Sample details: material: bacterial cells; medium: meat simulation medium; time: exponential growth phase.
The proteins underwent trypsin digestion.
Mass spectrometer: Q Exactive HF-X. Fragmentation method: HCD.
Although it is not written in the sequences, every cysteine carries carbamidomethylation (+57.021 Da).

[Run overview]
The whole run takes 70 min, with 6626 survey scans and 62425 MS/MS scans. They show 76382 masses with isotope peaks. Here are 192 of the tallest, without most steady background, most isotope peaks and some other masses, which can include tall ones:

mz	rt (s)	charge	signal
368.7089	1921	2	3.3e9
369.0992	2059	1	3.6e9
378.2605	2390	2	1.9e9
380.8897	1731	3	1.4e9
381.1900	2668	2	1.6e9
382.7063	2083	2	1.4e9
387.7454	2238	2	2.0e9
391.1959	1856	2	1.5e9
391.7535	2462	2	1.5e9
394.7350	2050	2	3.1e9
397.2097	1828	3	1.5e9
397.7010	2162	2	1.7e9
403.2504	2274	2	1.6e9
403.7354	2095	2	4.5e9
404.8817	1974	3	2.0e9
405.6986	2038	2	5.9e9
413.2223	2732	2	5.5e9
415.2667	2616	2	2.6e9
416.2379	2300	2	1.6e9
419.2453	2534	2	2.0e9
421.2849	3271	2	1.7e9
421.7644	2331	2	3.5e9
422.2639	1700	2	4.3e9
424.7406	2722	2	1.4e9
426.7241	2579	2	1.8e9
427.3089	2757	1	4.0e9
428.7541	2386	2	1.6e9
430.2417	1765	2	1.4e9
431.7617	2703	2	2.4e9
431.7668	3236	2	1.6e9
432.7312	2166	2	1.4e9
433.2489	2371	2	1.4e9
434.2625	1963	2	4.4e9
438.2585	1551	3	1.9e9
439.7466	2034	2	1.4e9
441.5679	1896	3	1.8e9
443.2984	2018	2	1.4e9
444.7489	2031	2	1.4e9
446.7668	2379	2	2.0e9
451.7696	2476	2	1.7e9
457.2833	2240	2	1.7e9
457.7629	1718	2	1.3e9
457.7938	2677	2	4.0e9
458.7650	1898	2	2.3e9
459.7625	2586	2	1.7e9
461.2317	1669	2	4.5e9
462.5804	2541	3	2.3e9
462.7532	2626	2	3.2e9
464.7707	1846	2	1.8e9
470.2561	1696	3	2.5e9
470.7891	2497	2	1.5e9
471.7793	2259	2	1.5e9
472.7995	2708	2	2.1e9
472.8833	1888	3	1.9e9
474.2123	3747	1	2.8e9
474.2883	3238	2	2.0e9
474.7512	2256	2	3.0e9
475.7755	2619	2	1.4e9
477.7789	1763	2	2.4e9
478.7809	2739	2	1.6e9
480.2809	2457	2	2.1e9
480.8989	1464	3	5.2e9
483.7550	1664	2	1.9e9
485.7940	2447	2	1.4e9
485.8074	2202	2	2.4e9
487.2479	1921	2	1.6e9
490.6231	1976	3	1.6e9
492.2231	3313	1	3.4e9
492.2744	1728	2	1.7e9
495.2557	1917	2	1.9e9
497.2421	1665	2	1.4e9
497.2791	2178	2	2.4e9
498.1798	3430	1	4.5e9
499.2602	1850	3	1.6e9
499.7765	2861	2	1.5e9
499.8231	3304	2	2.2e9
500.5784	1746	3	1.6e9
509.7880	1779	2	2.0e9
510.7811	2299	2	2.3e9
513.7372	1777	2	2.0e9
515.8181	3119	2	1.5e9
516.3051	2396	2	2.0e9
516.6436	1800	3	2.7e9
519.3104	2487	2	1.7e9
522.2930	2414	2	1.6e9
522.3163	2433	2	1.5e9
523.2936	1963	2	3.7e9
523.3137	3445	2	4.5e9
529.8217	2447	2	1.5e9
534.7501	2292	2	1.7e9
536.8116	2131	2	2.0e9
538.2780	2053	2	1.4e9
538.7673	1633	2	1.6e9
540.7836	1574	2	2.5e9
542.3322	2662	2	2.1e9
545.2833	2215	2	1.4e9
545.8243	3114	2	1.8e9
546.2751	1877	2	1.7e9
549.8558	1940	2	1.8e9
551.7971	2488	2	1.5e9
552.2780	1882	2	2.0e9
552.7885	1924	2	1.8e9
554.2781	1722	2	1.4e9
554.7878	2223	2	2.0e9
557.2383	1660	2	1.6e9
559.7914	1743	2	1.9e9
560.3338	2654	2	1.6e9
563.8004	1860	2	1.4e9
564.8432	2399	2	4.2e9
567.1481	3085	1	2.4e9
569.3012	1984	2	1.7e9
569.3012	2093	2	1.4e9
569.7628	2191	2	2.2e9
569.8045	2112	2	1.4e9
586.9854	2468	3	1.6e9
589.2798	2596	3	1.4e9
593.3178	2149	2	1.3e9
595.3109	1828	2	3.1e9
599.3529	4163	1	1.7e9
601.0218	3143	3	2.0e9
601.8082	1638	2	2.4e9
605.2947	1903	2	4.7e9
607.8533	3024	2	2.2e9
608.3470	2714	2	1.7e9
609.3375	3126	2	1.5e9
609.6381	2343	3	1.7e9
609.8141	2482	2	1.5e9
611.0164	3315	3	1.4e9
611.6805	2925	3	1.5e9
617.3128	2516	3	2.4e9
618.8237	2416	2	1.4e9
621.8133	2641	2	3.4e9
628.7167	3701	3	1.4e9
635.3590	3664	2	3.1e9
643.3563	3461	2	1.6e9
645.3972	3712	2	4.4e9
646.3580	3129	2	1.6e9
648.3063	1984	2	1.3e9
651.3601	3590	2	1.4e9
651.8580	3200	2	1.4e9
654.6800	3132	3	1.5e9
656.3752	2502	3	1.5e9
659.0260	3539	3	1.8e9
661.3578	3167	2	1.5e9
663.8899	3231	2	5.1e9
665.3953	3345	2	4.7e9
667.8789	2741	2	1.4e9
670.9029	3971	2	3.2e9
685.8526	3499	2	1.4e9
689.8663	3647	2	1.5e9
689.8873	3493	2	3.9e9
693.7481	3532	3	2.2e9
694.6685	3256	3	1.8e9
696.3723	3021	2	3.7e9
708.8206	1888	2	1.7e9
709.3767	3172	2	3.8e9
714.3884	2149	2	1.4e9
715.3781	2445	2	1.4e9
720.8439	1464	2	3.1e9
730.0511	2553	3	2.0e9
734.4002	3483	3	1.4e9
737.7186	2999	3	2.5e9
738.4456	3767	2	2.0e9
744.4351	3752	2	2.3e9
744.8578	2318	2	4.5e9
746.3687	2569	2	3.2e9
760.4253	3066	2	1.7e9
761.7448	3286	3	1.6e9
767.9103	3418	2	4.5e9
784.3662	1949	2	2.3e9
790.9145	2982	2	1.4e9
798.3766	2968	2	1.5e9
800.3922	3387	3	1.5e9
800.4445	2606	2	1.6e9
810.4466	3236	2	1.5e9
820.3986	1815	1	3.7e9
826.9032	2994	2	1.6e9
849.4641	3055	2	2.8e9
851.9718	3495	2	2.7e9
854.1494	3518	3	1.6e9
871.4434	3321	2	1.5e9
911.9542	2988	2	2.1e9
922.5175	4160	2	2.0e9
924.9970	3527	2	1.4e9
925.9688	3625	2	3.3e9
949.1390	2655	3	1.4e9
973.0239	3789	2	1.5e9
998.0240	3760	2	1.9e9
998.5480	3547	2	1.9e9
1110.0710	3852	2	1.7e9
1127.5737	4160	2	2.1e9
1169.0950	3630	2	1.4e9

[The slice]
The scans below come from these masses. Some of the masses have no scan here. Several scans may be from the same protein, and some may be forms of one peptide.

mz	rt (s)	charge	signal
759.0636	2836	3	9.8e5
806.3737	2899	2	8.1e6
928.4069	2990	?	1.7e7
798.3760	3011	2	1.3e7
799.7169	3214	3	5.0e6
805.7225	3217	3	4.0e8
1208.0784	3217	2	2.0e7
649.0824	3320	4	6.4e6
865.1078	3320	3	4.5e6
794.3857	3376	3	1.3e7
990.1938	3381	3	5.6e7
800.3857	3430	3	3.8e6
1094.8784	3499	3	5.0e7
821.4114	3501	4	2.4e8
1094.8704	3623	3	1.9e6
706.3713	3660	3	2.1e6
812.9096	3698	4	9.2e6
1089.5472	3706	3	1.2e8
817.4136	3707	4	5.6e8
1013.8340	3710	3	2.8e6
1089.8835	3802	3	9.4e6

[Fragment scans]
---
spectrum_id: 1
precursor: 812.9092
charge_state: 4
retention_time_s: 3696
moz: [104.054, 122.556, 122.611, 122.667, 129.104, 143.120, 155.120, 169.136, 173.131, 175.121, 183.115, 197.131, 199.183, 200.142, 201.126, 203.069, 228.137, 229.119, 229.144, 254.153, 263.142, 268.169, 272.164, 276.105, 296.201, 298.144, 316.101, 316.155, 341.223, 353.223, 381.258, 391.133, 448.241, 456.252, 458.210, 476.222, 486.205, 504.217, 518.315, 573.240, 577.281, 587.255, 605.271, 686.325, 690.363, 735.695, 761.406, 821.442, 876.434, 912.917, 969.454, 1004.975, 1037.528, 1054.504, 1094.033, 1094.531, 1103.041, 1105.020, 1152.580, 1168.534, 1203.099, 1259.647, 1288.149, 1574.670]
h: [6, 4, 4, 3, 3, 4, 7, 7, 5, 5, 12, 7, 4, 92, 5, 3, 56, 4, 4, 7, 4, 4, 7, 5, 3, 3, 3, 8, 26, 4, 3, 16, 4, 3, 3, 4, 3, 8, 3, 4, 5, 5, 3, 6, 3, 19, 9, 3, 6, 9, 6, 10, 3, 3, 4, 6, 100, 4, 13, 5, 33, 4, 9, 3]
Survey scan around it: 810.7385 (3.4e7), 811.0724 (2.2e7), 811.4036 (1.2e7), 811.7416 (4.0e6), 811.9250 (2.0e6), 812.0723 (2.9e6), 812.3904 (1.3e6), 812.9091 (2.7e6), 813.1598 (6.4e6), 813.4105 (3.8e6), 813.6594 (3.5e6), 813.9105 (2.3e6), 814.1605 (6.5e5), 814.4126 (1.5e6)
Proposed sequence: NLIDSMGITVPVALHLD(-h2o)HGDYEDALECIR, 0.40; NLIDSMGITVPVALHLDHGD(-h2o)YEDALECIR, 0.40
From: Class II fructose-bisphosphate aldolase (RAK27_14945, A0AAW9KCY8)
Interpreted peaks for the leading candidate: [(175.12, "y1"), (448.24, "y3"), (577.28, "y4"), (690.36, "y5"), (761.41, "y6"), (876.43, "y7"), (1168.53, "y9"), (1574.67, "y13"), (912.92, "y15++"), (969.45, "y16++"), (1004.98, "y17++"), (1054.50, "y18++"), (1103.04, "y19++"), (735.70, "y19+++"), (1152.58, "y20++"), (1203.10, "y21++"), (1259.65, "y22++"), (1288.15, "y23++"), (228.14, "b2"), (341.22, "b3"), (456.25, "b4"), (1094.03, "y19-H2O++"), (1094.53, "y19-NH3++"), (200.14, "a2"), (169.14, "internal VP-CO"), (173.13, "internal TV-CO"), (183.12, "internal TV-H2O"), (197.13, "internal VP"), (201.13, "internal TV"), (203.07, "internal DS"), (254.15, "internal GIT-H2O"), (268.17, "internal PVA"), (272.16, "internal GIT"), (276.11, "internal SMG"), (296.20, "internal VPV"), (298.14, "internal IDS-H2O"), (316.16, "internal IDS"), (391.13, "internal DSMG"), (518.32, "internal PVALH"), (104.05, "immonium M")]

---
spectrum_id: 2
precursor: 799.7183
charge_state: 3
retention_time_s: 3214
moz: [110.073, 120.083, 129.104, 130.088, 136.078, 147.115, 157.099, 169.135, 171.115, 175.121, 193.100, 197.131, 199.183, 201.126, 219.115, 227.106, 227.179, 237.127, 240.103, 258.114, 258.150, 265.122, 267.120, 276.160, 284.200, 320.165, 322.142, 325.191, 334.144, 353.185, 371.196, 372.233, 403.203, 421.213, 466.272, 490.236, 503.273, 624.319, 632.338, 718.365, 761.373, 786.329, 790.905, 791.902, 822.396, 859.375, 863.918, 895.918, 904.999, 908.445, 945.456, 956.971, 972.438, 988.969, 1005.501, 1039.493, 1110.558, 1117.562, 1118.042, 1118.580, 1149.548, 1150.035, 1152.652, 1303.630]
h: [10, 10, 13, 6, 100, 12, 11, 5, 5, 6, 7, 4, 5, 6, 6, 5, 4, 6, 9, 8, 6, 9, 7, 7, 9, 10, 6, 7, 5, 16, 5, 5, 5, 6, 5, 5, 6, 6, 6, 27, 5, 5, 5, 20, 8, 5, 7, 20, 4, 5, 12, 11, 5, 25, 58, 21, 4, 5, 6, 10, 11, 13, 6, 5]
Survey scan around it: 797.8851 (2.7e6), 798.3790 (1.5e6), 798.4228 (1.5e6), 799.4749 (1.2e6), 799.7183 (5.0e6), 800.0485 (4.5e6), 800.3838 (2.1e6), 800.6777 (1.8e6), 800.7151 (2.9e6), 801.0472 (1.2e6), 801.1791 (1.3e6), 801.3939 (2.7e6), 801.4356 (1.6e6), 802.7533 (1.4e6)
Proposed sequence: VGYTSVM(ox)FD(-h2o)GSHLPFEENLEK, 0.55; VGYTSVM(ox)FDGS(-h2o)HLPFEENLEK, 0.30
From: Class II fructose-bisphosphate aldolase (RAK27_14945, A0AAW9KCY8)
Interpreted peaks for the leading candidate: [(147.12, "y1"), (276.16, "y2"), (632.34, "y5"), (761.37, "y6"), (908.45, "y7"), (1005.50, "y8"), (1118.58, "y9"), (822.40, "y14++"), (895.92, "y15++"), (945.46, "y16++"), (988.97, "y17++"), (1039.49, "y18++"), (1149.55, "y20++"), (157.10, "b2"), (320.17, "b3"), (421.21, "b4"), (130.09, "y1-NH3"), (258.15, "y2-H2O"), (863.92, "y15-CH4SO++"), (956.97, "y17-CH4SO++"), (403.20, "b4-H2O"), (490.24, "b5-H2O"), (129.10, "a2"), (237.13, "internal YT-CO"), (265.12, "internal YT"), (322.14, "internal GYT"), (110.07, "immonium H"), (120.08, "immonium F"), (136.08, "immonium Y")]

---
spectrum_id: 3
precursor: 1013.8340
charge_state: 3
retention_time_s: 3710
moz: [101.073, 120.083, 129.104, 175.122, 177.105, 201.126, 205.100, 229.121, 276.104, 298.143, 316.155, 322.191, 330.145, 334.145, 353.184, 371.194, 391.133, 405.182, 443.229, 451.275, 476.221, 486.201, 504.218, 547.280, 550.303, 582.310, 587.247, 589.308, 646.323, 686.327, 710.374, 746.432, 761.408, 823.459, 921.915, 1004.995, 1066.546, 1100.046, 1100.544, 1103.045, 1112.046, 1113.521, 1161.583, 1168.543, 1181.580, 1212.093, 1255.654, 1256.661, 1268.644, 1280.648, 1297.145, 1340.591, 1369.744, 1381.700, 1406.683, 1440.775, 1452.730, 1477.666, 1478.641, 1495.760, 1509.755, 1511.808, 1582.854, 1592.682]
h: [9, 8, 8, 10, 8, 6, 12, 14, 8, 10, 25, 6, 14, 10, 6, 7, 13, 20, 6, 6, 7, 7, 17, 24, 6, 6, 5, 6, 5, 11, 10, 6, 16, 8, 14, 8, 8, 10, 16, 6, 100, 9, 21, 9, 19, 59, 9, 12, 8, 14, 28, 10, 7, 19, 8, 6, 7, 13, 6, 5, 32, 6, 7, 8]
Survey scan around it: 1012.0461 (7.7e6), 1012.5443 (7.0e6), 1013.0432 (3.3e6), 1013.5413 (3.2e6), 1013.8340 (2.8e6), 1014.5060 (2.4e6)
Proposed sequence: IDSMGITVPVALHLDHGDYEDALECIR, 0.99
From: Class II fructose-bisphosphate aldolase (RAK27_14945, A0AAW9KCY8)
Interpreted peaks: [(175.12, "y1"), (761.41, "y6"), (1168.54, "y9"), (1340.59, "y11"), (1477.67, "y12"), (1592.68, "y13"), (921.92, "y15++"), (1112.05, "y19++"), (1161.58, "y20++"), (1212.09, "y21++"), (1268.64, "y22++"), (1297.15, "y23++"), (229.12, "b2"), (316.16, "b3"), (504.22, "b5"), (1005.00, "y17-H2O++"), (1103.05, "y19-H2O++"), (298.14, "b3-H2O"), (486.20, "b5-H2O"), (201.13, "a2"), (476.22, "a5"), (276.10, "internal SMG"), (322.19, "internal ALH"), (391.13, "internal DSMG")]

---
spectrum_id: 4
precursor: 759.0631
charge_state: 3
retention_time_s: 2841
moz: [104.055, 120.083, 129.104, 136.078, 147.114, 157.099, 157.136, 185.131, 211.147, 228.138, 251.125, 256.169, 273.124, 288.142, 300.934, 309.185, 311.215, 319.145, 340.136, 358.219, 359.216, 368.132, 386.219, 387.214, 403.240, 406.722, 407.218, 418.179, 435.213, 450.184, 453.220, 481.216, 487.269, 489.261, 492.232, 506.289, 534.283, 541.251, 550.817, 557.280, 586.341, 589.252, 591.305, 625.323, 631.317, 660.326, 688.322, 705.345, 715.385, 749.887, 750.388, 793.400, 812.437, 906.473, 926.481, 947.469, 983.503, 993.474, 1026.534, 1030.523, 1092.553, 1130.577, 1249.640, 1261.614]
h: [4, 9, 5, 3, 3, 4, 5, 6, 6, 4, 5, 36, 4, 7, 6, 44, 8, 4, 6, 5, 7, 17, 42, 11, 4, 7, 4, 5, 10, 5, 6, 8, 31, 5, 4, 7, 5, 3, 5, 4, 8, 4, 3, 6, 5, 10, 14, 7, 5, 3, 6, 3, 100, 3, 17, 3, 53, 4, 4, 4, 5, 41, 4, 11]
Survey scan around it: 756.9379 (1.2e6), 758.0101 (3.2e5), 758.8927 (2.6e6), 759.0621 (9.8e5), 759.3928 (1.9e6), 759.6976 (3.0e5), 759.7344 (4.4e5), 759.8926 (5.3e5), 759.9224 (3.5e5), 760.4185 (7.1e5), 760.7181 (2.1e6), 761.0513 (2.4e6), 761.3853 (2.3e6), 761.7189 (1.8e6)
Proposed sequence: AILEGAQASNAPVM(ox)IQTSMGAAK, 0.60
From: Class II fructose-bisphosphate aldolase (RAK27_14945, A0AAW9KCY8), if the peptide is right
Interpreted peaks: [(147.11, "y1"), (793.40, "y8"), (906.47, "y9"), (1249.64, "y12"), (625.32, "y12++"), (185.13, "b2"), (1026.53, "b11"), (129.10, "y1-H2O"), (157.14, "a2"), (104.06, "immonium M")]
Likely co-fragmented peptide: VGVMFGNPEVTPGGR, 2+, precursor 758.89. Ions: b2 157.10, b3 256.17, y4 386.22, y5 487.27, b5 534.28, y6 586.34, b6 591.31, b7 705.35, y7 715.39, y8 812.44, y9 926.48, y10 983.50, y11 1130.58, y12 1261.61

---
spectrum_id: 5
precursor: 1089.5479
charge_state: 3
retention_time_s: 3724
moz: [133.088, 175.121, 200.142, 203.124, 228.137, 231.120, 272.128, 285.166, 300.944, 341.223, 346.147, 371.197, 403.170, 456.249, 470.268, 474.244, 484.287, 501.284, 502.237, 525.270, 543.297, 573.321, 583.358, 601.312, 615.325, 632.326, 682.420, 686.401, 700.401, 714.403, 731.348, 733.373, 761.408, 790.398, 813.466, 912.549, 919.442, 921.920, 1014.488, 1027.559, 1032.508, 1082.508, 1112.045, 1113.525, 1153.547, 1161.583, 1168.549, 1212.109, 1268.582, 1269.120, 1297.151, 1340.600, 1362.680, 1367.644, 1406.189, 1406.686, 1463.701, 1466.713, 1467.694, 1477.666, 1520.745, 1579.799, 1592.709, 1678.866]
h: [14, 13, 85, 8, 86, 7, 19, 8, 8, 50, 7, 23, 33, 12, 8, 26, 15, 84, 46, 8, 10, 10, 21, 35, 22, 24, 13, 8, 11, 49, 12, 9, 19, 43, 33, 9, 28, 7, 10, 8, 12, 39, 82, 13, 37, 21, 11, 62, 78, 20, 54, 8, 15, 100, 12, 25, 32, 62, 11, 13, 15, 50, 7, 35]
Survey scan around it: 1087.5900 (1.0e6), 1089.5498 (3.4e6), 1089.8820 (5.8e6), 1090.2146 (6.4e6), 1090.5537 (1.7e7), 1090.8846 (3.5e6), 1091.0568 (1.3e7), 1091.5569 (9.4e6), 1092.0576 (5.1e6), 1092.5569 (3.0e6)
Against scan 3, the neutral mass is about 227.14 Da heavier. Recurring here: that scan's y9, y11, y12, y15++, y19++, y20++, y21++ and y23++. Shifted by that mass: that scan's b5 to 731.35 (b7 here).
Proposed sequence: NLIDSMGITVPVALHLDHGDYEDALECIR, 0.99
From: Class II fructose-bisphosphate aldolase (RAK27_14945, A0AAW9KCY8)
Interpreted peaks: [(175.12, "y1"), (761.41, "y6"), (1168.55, "y9"), (1340.60, "y11"), (1477.67, "y12"), (921.92, "y15++"), (1112.05, "y19++"), (1161.58, "y20++"), (1212.11, "y21++"), (1297.15, "y23++"), (1362.68, "y24++"), (1406.19, "y25++"), (1463.70, "y26++"), (228.14, "b2"), (341.22, "b3"), (456.25, "b4"), (731.35, "b7"), (525.27, "b5-H2O"), (200.14, "a2"), (403.17, "internal LEC"), (1406.69, "y25++ M+1")]

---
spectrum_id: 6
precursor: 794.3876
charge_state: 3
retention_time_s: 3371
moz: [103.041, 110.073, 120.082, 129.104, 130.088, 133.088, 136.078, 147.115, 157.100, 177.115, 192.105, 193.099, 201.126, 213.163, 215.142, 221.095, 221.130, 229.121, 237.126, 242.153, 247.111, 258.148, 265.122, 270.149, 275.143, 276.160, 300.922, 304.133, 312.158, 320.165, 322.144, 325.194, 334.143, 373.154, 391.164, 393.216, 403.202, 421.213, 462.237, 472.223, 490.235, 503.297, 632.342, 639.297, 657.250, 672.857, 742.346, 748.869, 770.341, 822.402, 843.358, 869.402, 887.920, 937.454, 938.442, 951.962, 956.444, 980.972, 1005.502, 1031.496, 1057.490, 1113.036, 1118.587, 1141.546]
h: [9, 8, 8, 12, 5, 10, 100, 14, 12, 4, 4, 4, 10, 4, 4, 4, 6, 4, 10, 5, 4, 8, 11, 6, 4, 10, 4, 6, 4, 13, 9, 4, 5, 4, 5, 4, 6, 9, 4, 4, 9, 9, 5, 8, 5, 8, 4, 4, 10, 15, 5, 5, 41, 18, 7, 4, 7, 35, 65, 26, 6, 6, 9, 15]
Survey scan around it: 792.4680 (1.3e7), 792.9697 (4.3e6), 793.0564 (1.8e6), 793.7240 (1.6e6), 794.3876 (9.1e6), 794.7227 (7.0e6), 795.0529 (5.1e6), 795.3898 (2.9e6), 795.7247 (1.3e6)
Proposed sequence: VGYTSVMFD(-h2o)GSHLPFEENLEK, 0.55; VGYTSVMFDGS(-h2o)HLPFEENLEK, 0.35
From: Class II fructose-bisphosphate aldolase (RAK27_14945, A0AAW9KCY8)
Interpreted peaks for the leading candidate: [(147.12, "y1"), (276.16, "y2"), (1005.50, "y8"), (1118.59, "y9"), (748.87, "y13++"), (822.40, "y14++"), (887.92, "y15++"), (937.45, "y16++"), (980.97, "y17++"), (1031.50, "y18++"), (1113.04, "y19++"), (1141.55, "y20++"), (157.10, "b2"), (320.17, "b3"), (421.21, "b4"), (130.09, "y1-NH3"), (258.15, "y2-H2O"), (403.20, "b4-H2O"), (490.24, "b5-H2O"), (129.10, "a2"), (393.22, "a4"), (193.10, "internal GY-CO"), (221.10, "internal GY"), (237.13, "internal YT-CO"), (247.11, "internal YT-H2O"), (265.12, "internal YT"), (304.13, "internal GYT-H2O"), (322.14, "internal GYT"), (110.07, "immonium H"), (120.08, "immonium F"), (136.08, "immonium Y")]

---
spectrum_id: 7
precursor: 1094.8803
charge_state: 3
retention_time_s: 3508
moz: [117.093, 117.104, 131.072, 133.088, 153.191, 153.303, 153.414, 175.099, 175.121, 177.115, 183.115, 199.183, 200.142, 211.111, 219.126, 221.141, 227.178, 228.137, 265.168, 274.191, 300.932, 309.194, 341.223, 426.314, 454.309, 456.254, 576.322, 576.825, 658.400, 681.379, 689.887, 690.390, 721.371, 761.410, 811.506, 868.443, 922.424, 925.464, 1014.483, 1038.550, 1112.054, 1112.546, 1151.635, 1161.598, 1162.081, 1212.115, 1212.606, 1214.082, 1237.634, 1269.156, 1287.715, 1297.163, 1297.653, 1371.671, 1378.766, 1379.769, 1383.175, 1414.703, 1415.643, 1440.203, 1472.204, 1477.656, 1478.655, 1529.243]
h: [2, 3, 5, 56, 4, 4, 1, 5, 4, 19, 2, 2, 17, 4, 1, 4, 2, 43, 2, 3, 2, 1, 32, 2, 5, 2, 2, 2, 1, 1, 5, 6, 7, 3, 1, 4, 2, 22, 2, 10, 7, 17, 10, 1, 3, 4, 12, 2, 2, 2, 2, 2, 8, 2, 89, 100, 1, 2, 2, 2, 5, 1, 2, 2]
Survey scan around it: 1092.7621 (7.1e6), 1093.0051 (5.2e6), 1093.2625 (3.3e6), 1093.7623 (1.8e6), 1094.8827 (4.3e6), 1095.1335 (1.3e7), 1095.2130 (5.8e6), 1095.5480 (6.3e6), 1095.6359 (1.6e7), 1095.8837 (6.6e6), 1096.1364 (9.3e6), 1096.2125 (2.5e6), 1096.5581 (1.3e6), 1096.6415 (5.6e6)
Relative to scan 5, this peptide measures about 16.00 Da heavier. Recurring here: scan 5's b2, b3, b4, y1, y6, y12 and y23++.
Proposed sequence: NLIDSM(ox)GITVPVALHLDHGDYEDALECIR, 0.90
From: Class II fructose-bisphosphate aldolase (RAK27_14945, A0AAW9KCY8)
Interpreted peaks: [(175.12, "y1"), (761.41, "y6"), (1477.66, "y12"), (1297.16, "y23++"), (228.14, "b2"), (341.22, "b3"), (456.25, "b4"), (211.11, "b2-NH3"), (200.14, "a2"), (1478.66, "y12 M+1")]

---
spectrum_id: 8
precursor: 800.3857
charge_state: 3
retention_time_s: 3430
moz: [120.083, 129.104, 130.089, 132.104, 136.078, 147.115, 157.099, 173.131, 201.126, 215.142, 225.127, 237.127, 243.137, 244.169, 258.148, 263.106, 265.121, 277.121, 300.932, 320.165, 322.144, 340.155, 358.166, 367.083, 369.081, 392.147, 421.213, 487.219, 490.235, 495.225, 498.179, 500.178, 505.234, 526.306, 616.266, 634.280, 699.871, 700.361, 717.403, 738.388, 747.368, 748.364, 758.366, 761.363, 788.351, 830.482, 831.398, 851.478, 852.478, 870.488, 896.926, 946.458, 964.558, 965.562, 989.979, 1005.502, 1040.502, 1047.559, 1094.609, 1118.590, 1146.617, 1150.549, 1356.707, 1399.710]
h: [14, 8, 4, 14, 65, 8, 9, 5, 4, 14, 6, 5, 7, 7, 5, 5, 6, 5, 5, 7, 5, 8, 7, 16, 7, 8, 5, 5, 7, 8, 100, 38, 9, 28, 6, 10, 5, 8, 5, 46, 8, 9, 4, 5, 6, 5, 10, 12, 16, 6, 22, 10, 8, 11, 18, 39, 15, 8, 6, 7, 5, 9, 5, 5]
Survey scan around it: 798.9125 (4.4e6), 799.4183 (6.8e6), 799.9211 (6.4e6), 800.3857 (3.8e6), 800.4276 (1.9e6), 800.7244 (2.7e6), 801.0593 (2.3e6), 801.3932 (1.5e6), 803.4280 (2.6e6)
Proposed sequence: VGYTSVMFDGSHLPFEENLEK, 0.90
From: Class II fructose-bisphosphate aldolase (RAK27_14945, A0AAW9KCY8)
Interpreted peaks: [(147.12, "y1"), (1005.50, "y8"), (1118.59, "y9"), (1399.71, "y12"), (700.36, "y12++"), (831.40, "y14++"), (896.93, "y15++"), (946.46, "y16++"), (989.98, "y17++"), (1040.50, "y18++"), (748.36, "y19+++"), (1150.55, "y20++"), (157.10, "b2"), (320.17, "b3"), (421.21, "b4"), (130.09, "y1-NH3"), (258.15, "y2-H2O"), (490.24, "b5-H2O"), (129.10, "a2"), (322.14, "internal GYT"), (120.08, "immonium F"), (136.08, "immonium Y")]

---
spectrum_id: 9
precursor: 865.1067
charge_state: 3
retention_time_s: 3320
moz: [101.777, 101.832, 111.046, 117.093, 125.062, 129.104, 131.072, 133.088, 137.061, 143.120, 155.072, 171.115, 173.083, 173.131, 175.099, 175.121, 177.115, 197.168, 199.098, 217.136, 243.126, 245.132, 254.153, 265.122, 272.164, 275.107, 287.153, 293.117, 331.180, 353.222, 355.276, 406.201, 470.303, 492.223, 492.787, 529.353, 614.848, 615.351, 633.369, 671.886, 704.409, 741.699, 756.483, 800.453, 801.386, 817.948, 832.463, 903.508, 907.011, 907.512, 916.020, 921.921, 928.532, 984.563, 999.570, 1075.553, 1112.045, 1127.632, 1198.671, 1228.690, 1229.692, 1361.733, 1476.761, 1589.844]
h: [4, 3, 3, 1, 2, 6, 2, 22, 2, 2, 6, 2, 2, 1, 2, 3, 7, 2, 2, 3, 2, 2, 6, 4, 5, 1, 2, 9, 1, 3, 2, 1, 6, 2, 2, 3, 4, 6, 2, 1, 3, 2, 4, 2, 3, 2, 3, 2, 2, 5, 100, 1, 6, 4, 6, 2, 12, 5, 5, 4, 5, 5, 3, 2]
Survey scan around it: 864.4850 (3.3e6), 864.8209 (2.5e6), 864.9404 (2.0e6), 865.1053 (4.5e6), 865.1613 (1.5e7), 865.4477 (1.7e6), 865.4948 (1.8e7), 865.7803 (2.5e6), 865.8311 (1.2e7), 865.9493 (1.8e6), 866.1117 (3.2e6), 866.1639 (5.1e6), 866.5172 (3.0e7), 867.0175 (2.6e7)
Compared with scan 3, the neutral mass is about 446.18 Da lighter. Recurring here: that scan's y1, y15++ and y19++.
Proposed sequence: GITVPVALHLDHGDYEDALECIR, 0.60
From: Class II fructose-bisphosphate aldolase (RAK27_14945, A0AAW9KCY8), if the peptide is right
Interpreted peaks: [(175.12, "y1"), (921.92, "y15++"), (1112.05, "y19++"), (171.12, "b2"), (272.16, "b3"), (254.15, "b3-H2O"), (353.22, "b4-H2O"), (143.12, "a2")]

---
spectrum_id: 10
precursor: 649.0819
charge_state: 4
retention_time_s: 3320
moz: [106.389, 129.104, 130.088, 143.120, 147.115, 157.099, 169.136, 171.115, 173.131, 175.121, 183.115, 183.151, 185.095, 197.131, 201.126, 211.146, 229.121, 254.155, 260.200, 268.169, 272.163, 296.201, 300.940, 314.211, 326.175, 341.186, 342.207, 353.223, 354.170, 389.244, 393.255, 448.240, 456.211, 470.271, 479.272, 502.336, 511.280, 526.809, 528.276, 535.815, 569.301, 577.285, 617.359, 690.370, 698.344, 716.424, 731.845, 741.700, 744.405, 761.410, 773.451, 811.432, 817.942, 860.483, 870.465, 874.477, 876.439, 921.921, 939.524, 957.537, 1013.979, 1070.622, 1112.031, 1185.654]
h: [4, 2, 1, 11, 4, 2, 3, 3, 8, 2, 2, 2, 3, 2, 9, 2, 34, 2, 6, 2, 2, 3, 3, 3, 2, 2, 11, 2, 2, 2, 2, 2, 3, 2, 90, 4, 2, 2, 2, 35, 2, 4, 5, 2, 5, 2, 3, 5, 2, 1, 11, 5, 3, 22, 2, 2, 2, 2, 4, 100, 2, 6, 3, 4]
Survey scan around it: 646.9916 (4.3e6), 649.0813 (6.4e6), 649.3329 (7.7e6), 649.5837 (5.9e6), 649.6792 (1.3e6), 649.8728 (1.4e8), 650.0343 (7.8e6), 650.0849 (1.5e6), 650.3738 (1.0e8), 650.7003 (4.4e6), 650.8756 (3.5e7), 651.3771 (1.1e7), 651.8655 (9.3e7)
Compared with scan 3, the neutral mass is about 446.18 Da lighter. The peaks in common include scan 3's y1, y6 and y15++.
Proposed sequence: GITVPVALHLDHGDYEDALECIR, 0.90
From: Class II fructose-bisphosphate aldolase (RAK27_14945, A0AAW9KCY8)
Interpreted peaks: [(175.12, "y1"), (448.24, "y3"), (577.29, "y4"), (690.37, "y5"), (761.41, "y6"), (876.44, "y7"), (921.92, "y15++"), (1013.98, "y17++"), (741.70, "y19+++"), (171.12, "b2"), (272.16, "b3"), (254.16, "b3-H2O"), (353.22, "b4-H2O"), (143.12, "a2")]

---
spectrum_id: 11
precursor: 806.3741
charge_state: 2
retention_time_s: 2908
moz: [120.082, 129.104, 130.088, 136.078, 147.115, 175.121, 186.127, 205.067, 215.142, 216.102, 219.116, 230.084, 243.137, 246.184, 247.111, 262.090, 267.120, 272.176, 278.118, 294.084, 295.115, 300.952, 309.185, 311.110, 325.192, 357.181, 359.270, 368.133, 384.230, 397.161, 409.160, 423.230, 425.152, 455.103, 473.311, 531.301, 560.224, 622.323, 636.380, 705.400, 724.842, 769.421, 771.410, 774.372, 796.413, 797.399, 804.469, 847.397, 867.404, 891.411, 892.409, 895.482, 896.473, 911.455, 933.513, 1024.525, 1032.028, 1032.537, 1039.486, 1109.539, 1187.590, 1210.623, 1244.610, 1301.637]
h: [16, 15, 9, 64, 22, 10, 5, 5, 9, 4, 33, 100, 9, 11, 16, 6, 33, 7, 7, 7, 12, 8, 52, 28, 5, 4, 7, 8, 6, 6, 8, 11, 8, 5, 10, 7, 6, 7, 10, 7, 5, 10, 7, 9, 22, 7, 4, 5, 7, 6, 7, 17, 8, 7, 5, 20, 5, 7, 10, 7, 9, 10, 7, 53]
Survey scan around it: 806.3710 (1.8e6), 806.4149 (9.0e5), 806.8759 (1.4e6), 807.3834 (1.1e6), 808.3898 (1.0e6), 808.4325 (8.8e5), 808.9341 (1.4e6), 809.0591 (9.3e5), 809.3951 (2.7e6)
Proposed sequence: YM(ox)GGYEVCYNLVK, 0.99
From: Class II fructose-bisphosphate aldolase (RAK27_14945, A0AAW9KCY8)
Interpreted peaks: [(147.12, "y1"), (246.18, "y2"), (359.27, "y3"), (473.31, "y4"), (636.38, "y5"), (796.41, "y6"), (895.48, "y7"), (1024.53, "y8"), (1187.59, "y9"), (1244.61, "y10"), (1301.64, "y11"), (724.84, "y12++"), (311.11, "b2"), (368.13, "b3"), (425.15, "b4"), (129.10, "y1-H2O"), (130.09, "y1-NH3"), (247.11, "b2-CH4SO"), (397.16, "a4"), (774.37, "prec-CH4SO++"), (262.09, "internal M(ox)GG"), (278.12, "internal GGY"), (136.08, "immonium Y")]

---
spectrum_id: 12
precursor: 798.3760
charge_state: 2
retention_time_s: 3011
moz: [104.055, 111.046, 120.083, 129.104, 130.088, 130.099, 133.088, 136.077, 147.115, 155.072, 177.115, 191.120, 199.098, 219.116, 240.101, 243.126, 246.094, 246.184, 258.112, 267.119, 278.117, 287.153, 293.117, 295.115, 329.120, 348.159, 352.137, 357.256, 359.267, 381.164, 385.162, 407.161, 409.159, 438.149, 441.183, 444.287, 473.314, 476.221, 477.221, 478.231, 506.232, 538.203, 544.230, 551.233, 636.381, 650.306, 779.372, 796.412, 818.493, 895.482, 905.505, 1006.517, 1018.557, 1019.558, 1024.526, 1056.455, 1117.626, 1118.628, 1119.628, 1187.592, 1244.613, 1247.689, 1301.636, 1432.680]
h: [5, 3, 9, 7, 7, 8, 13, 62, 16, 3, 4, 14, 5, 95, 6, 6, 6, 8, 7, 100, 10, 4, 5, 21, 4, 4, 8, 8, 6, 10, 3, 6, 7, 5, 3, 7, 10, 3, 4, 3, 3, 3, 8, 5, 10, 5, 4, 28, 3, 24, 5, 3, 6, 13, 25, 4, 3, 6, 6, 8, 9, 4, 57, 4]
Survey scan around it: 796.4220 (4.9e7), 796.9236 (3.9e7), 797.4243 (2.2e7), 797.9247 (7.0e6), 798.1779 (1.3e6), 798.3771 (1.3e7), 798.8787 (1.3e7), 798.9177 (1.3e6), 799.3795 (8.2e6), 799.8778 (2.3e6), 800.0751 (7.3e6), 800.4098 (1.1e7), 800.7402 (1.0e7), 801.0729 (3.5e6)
Against scan 11, this peptide measures about 16.00 Da lighter. Recurring here: scan 11's y4, y5, y6, y7, y8, y9, y10 and y11. Moved by the same mass: that scan's b2 to 295.12, b3 to 352.14, b4 to 409.16.
Proposed sequence: YMGGYEVCYNLVK, 0.99
From: Class II fructose-bisphosphate aldolase (RAK27_14945, A0AAW9KCY8)
Interpreted peaks: [(147.12, "y1"), (246.18, "y2"), (359.27, "y3"), (473.31, "y4"), (636.38, "y5"), (796.41, "y6"), (895.48, "y7"), (1024.53, "y8"), (1187.59, "y9"), (1244.61, "y10"), (1301.64, "y11"), (1432.68, "y12"), (295.12, "b2"), (352.14, "b3"), (409.16, "b4"), (129.10, "y1-H2O"), (130.09, "y1-NH3"), (1006.52, "y8-H2O"), (267.12, "a2"), (381.16, "a4"), (246.09, "internal MGG"), (278.12, "internal YN"), (293.12, "internal YE"), (407.16, "internal GGYE"), (438.15, "internal CYN"), (551.23, "internal CYNL"), (104.06, "immonium M"), (136.08, "immonium Y")]

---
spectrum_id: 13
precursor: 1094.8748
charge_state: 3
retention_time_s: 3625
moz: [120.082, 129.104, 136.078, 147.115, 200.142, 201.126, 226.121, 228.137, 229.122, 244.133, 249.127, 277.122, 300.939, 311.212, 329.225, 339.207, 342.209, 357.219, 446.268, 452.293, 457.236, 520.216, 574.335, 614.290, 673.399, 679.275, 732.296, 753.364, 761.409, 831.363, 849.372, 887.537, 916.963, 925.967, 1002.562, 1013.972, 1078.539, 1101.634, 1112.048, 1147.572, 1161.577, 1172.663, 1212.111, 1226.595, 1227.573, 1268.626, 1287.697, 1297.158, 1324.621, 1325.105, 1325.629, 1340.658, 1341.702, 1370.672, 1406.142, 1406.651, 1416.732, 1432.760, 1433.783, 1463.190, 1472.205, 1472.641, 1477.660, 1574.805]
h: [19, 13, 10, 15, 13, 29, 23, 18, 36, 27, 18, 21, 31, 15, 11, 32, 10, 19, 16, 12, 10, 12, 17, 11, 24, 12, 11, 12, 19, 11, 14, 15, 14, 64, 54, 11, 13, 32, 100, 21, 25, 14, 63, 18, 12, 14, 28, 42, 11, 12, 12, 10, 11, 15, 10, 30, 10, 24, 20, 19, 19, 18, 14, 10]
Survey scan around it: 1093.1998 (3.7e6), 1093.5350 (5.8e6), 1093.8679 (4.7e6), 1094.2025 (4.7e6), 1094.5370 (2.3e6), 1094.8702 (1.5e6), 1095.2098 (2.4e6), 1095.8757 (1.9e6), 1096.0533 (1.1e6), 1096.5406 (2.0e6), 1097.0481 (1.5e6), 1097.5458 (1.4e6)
The same precursor as scan 7, but 2 min later. Recurring here: scan 7's b2, y6, y12 and y23++.
Proposed sequence: NLIDSM(ox)GITVPVALHLDHGDYEDALECIR, 0.90
From: Class II fructose-bisphosphate aldolase (RAK27_14945, A0AAW9KCY8)
Interpreted peaks: [(761.41, "y6"), (1477.66, "y12"), (1013.97, "y17++"), (1112.05, "y19++"), (1161.58, "y20++"), (1212.11, "y21++"), (1268.63, "y22++"), (1297.16, "y23++"), (1370.67, "y24++"), (228.14, "b2"), (1463.19, "y26-NH3++"), (200.14, "a2"), (342.21, "internal LID"), (136.08, "immonium Y")]

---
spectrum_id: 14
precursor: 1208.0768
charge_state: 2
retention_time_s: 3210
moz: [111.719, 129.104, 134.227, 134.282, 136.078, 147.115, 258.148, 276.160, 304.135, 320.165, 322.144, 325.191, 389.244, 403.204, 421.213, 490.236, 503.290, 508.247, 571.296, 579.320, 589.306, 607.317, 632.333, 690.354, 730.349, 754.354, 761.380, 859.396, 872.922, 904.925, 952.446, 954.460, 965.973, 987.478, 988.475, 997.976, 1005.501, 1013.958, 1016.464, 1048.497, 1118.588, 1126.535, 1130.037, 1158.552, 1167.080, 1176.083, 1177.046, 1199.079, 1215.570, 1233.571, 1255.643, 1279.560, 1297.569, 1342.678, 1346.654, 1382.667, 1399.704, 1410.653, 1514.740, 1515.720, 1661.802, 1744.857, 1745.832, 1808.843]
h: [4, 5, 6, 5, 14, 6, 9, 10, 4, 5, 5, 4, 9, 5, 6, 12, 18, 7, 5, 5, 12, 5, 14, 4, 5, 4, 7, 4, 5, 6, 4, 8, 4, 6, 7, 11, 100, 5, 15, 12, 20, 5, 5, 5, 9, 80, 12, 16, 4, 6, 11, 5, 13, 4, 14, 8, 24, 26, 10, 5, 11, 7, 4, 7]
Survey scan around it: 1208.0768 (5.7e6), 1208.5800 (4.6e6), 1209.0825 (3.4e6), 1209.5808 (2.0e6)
Relative to scan 8, this peptide measures about 16.00 Da heavier. Recurring here: that scan's b3, b4, y1, y8, y9 and y12. Moved by the same mass, divided by the ion's charge: that scan's y15++ to 904.93, y16++ to 954.46, y17++ to 997.98, y18++ to 1048.50, y20++ to 1158.55.
Proposed sequence: VGYTSVM(ox)FDGSHLPFEENLEK, 0.99
From: Class II fructose-bisphosphate aldolase (RAK27_14945, A0AAW9KCY8)
Interpreted peaks: [(147.12, "y1"), (276.16, "y2"), (389.24, "y3"), (503.29, "y4"), (632.33, "y5"), (761.38, "y6"), (1005.50, "y8"), (1118.59, "y9"), (1255.64, "y10"), (1342.68, "y11"), (1399.70, "y12"), (1514.74, "y13"), (1661.80, "y14"), (1808.84, "y15"), (904.93, "y15++"), (954.46, "y16++"), (997.98, "y17++"), (1048.50, "y18++"), (1130.04, "y19++"), (1158.55, "y20++"), (320.17, "b3"), (421.21, "b4"), (508.25, "b5"), (607.32, "b6"), (754.35, "b7"), (1297.57, "b12"), (1410.65, "b13"), (1013.96, "b18++"), (258.15, "y2-H2O"), (988.48, "y8-NH3"), (1382.67, "y12-NH3"), (872.92, "y15-CH4SO++"), (965.97, "y17-CH4SO++"), (403.20, "b4-H2O"), (490.24, "b5-H2O"), (589.31, "b6-H2O"), (690.35, "b7-CH4SO"), (1233.57, "b12-CH4SO"), (1279.56, "b12-H2O"), (1346.65, "b13-CH4SO"), (129.10, "a2"), (579.32, "a6"), (1176.08, "prec-CH4SO++"), (1199.08, "prec-H2O++"), (304.14, "internal GYT-H2O"), (322.14, "internal GYT"), (730.35, "internal PFEENL"), (136.08, "immonium Y")]

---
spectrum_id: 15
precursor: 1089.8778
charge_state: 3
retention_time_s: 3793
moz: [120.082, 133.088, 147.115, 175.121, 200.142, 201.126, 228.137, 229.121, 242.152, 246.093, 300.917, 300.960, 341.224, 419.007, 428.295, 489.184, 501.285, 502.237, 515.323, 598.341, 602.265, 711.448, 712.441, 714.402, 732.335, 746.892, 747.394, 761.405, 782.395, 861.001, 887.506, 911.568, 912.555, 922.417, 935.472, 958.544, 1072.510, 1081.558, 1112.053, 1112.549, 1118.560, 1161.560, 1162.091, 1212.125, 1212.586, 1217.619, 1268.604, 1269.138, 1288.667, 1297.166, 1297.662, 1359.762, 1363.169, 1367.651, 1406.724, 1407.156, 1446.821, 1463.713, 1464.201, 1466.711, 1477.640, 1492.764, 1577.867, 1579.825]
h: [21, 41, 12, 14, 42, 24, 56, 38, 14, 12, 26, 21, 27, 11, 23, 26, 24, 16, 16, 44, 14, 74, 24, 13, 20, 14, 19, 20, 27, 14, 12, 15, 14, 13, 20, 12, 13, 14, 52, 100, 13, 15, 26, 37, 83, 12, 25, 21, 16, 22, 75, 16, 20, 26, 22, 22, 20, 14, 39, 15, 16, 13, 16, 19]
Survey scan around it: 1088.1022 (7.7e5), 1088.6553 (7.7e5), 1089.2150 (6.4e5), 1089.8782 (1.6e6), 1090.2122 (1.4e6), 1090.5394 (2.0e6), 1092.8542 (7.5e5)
Proposed sequence: unassigned

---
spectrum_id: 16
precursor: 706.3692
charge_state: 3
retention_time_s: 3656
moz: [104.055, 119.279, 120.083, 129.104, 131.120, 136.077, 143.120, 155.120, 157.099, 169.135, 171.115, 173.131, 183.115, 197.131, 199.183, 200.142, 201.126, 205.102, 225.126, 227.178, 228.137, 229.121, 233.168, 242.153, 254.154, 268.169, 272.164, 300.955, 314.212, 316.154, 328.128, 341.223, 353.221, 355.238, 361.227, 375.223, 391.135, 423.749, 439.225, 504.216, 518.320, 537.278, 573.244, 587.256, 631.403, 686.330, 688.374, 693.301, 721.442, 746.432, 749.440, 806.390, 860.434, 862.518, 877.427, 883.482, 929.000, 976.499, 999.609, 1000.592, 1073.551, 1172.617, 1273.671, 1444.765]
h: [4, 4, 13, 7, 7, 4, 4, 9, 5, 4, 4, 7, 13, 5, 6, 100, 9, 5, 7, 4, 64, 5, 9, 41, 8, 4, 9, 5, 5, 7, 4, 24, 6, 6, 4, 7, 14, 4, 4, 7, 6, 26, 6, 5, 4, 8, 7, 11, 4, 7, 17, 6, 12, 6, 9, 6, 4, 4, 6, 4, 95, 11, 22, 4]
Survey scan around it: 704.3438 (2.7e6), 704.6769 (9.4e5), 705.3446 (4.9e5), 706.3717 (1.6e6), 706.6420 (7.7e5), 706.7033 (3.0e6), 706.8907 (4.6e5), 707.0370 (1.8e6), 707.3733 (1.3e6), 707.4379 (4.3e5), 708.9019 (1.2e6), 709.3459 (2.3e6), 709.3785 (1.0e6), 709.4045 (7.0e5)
Against scan 5, the neutral mass is about 1149.54 Da lighter. The peaks in common include that scan's b2 and b3. Shifted by that mass, divided by the ion's charge: scan 5's y12 to 328.13 (y3 here), y19++ to 537.28 (y10++ here).
Proposed sequence: NLIDSMGITVPVALHLDHGD, 0.99
From: Class II fructose-bisphosphate aldolase (RAK27_14945, A0AAW9KCY8)
Interpreted peaks: [(328.13, "y3"), (693.30, "y6"), (806.39, "y7"), (877.43, "y8"), (976.50, "y9"), (1073.55, "y10"), (537.28, "y10++"), (1172.62, "y11"), (1273.67, "y12"), (228.14, "b2"), (341.22, "b3"), (439.23, "b4-NH3"), (200.14, "a2"), (143.12, "internal GI-CO"), (169.14, "internal VP-CO"), (171.12, "internal GI"), (173.13, "internal TV-CO"), (183.12, "internal TV-H2O"), (197.13, "internal VP"), (199.18, "internal LI-CO"), (201.13, "internal TV"), (227.18, "internal LI"), (229.12, "internal ID"), (254.15, "internal GIT-H2O"), (268.17, "internal PVA"), (272.16, "internal GIT"), (314.21, "internal ITV"), (316.15, "internal IDS"), (391.14, "internal DSMG"), (631.40, "internal PVALHL"), (104.06, "immonium M")]

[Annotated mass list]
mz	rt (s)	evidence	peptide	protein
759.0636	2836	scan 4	AILEGAQASNAPVM(ox)IQTSMGAAK (uncertain)	Class II fructose-bisphosphate aldolase (A0AAW9KCY8), if the peptide is right
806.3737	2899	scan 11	YM(ox)GGYEVCYNLVK	Class II fructose-bisphosphate aldolase (A0AAW9KCY8)
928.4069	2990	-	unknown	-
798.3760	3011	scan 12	YMGGYEVCYNLVK	Class II fructose-bisphosphate aldolase (A0AAW9KCY8)
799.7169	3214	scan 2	VGYTSVM(ox)FD(-h2o)GSHLPFEENLEK (site uncertain)	Class II fructose-bisphosphate aldolase (A0AAW9KCY8)
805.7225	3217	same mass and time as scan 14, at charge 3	VGYTSVM(ox)FDGSHLPFEENLEK	Class II fructose-bisphosphate aldolase (A0AAW9KCY8)
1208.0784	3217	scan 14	VGYTSVM(ox)FDGSHLPFEENLEK	Class II fructose-bisphosphate aldolase (A0AAW9KCY8)
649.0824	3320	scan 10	GITVPVALHLDHGDYEDALECIR	Class II fructose-bisphosphate aldolase (A0AAW9KCY8)
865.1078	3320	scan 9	GITVPVALHLDHGDYEDALECIR (uncertain)	Class II fructose-bisphosphate aldolase (A0AAW9KCY8), if the peptide is right
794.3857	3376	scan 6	VGYTSVMFD(-h2o)GSHLPFEENLEK (site uncertain)	Class II fructose-bisphosphate aldolase (A0AAW9KCY8)
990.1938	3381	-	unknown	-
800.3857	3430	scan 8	VGYTSVMFDGSHLPFEENLEK	Class II fructose-bisphosphate aldolase (A0AAW9KCY8)
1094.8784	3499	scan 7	NLIDSM(ox)GITVPVALHLDHGDYEDALECIR	Class II fructose-bisphosphate aldolase (A0AAW9KCY8)
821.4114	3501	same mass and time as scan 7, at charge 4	NLIDSM(ox)GITVPVALHLDHGDYEDALECIR	Class II fructose-bisphosphate aldolase (A0AAW9KCY8)
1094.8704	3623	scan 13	NLIDSM(ox)GITVPVALHLDHGDYEDALECIR	Class II fructose-bisphosphate aldolase (A0AAW9KCY8)
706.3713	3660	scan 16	NLIDSMGITVPVALHLDHGD	Class II fructose-bisphosphate aldolase (A0AAW9KCY8)
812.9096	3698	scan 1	NLIDSMGITVPVALHLD(-h2o)HGDYEDALECIR (site uncertain)	Class II fructose-bisphosphate aldolase (A0AAW9KCY8)
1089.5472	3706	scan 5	NLIDSMGITVPVALHLDHGDYEDALECIR	Class II fructose-bisphosphate aldolase (A0AAW9KCY8)
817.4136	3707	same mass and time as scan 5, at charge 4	NLIDSMGITVPVALHLDHGDYEDALECIR	Class II fructose-bisphosphate aldolase (A0AAW9KCY8)
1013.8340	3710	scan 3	IDSMGITVPVALHLDHGDYEDALECIR	Class II fructose-bisphosphate aldolase (A0AAW9KCY8)
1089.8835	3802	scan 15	unknown	-

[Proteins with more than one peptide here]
- Scans 1, 2, 3, 5, 6, 7, 8, 10, 11, 12, 13, 14 and 16: 6 peptides of Class II fructose-bisphosphate aldolase (RAK27_14945, A0AAW9KCY8). These scans cover residues 56-118 of its 288 residues. Scans 4 and 9 may belong here too.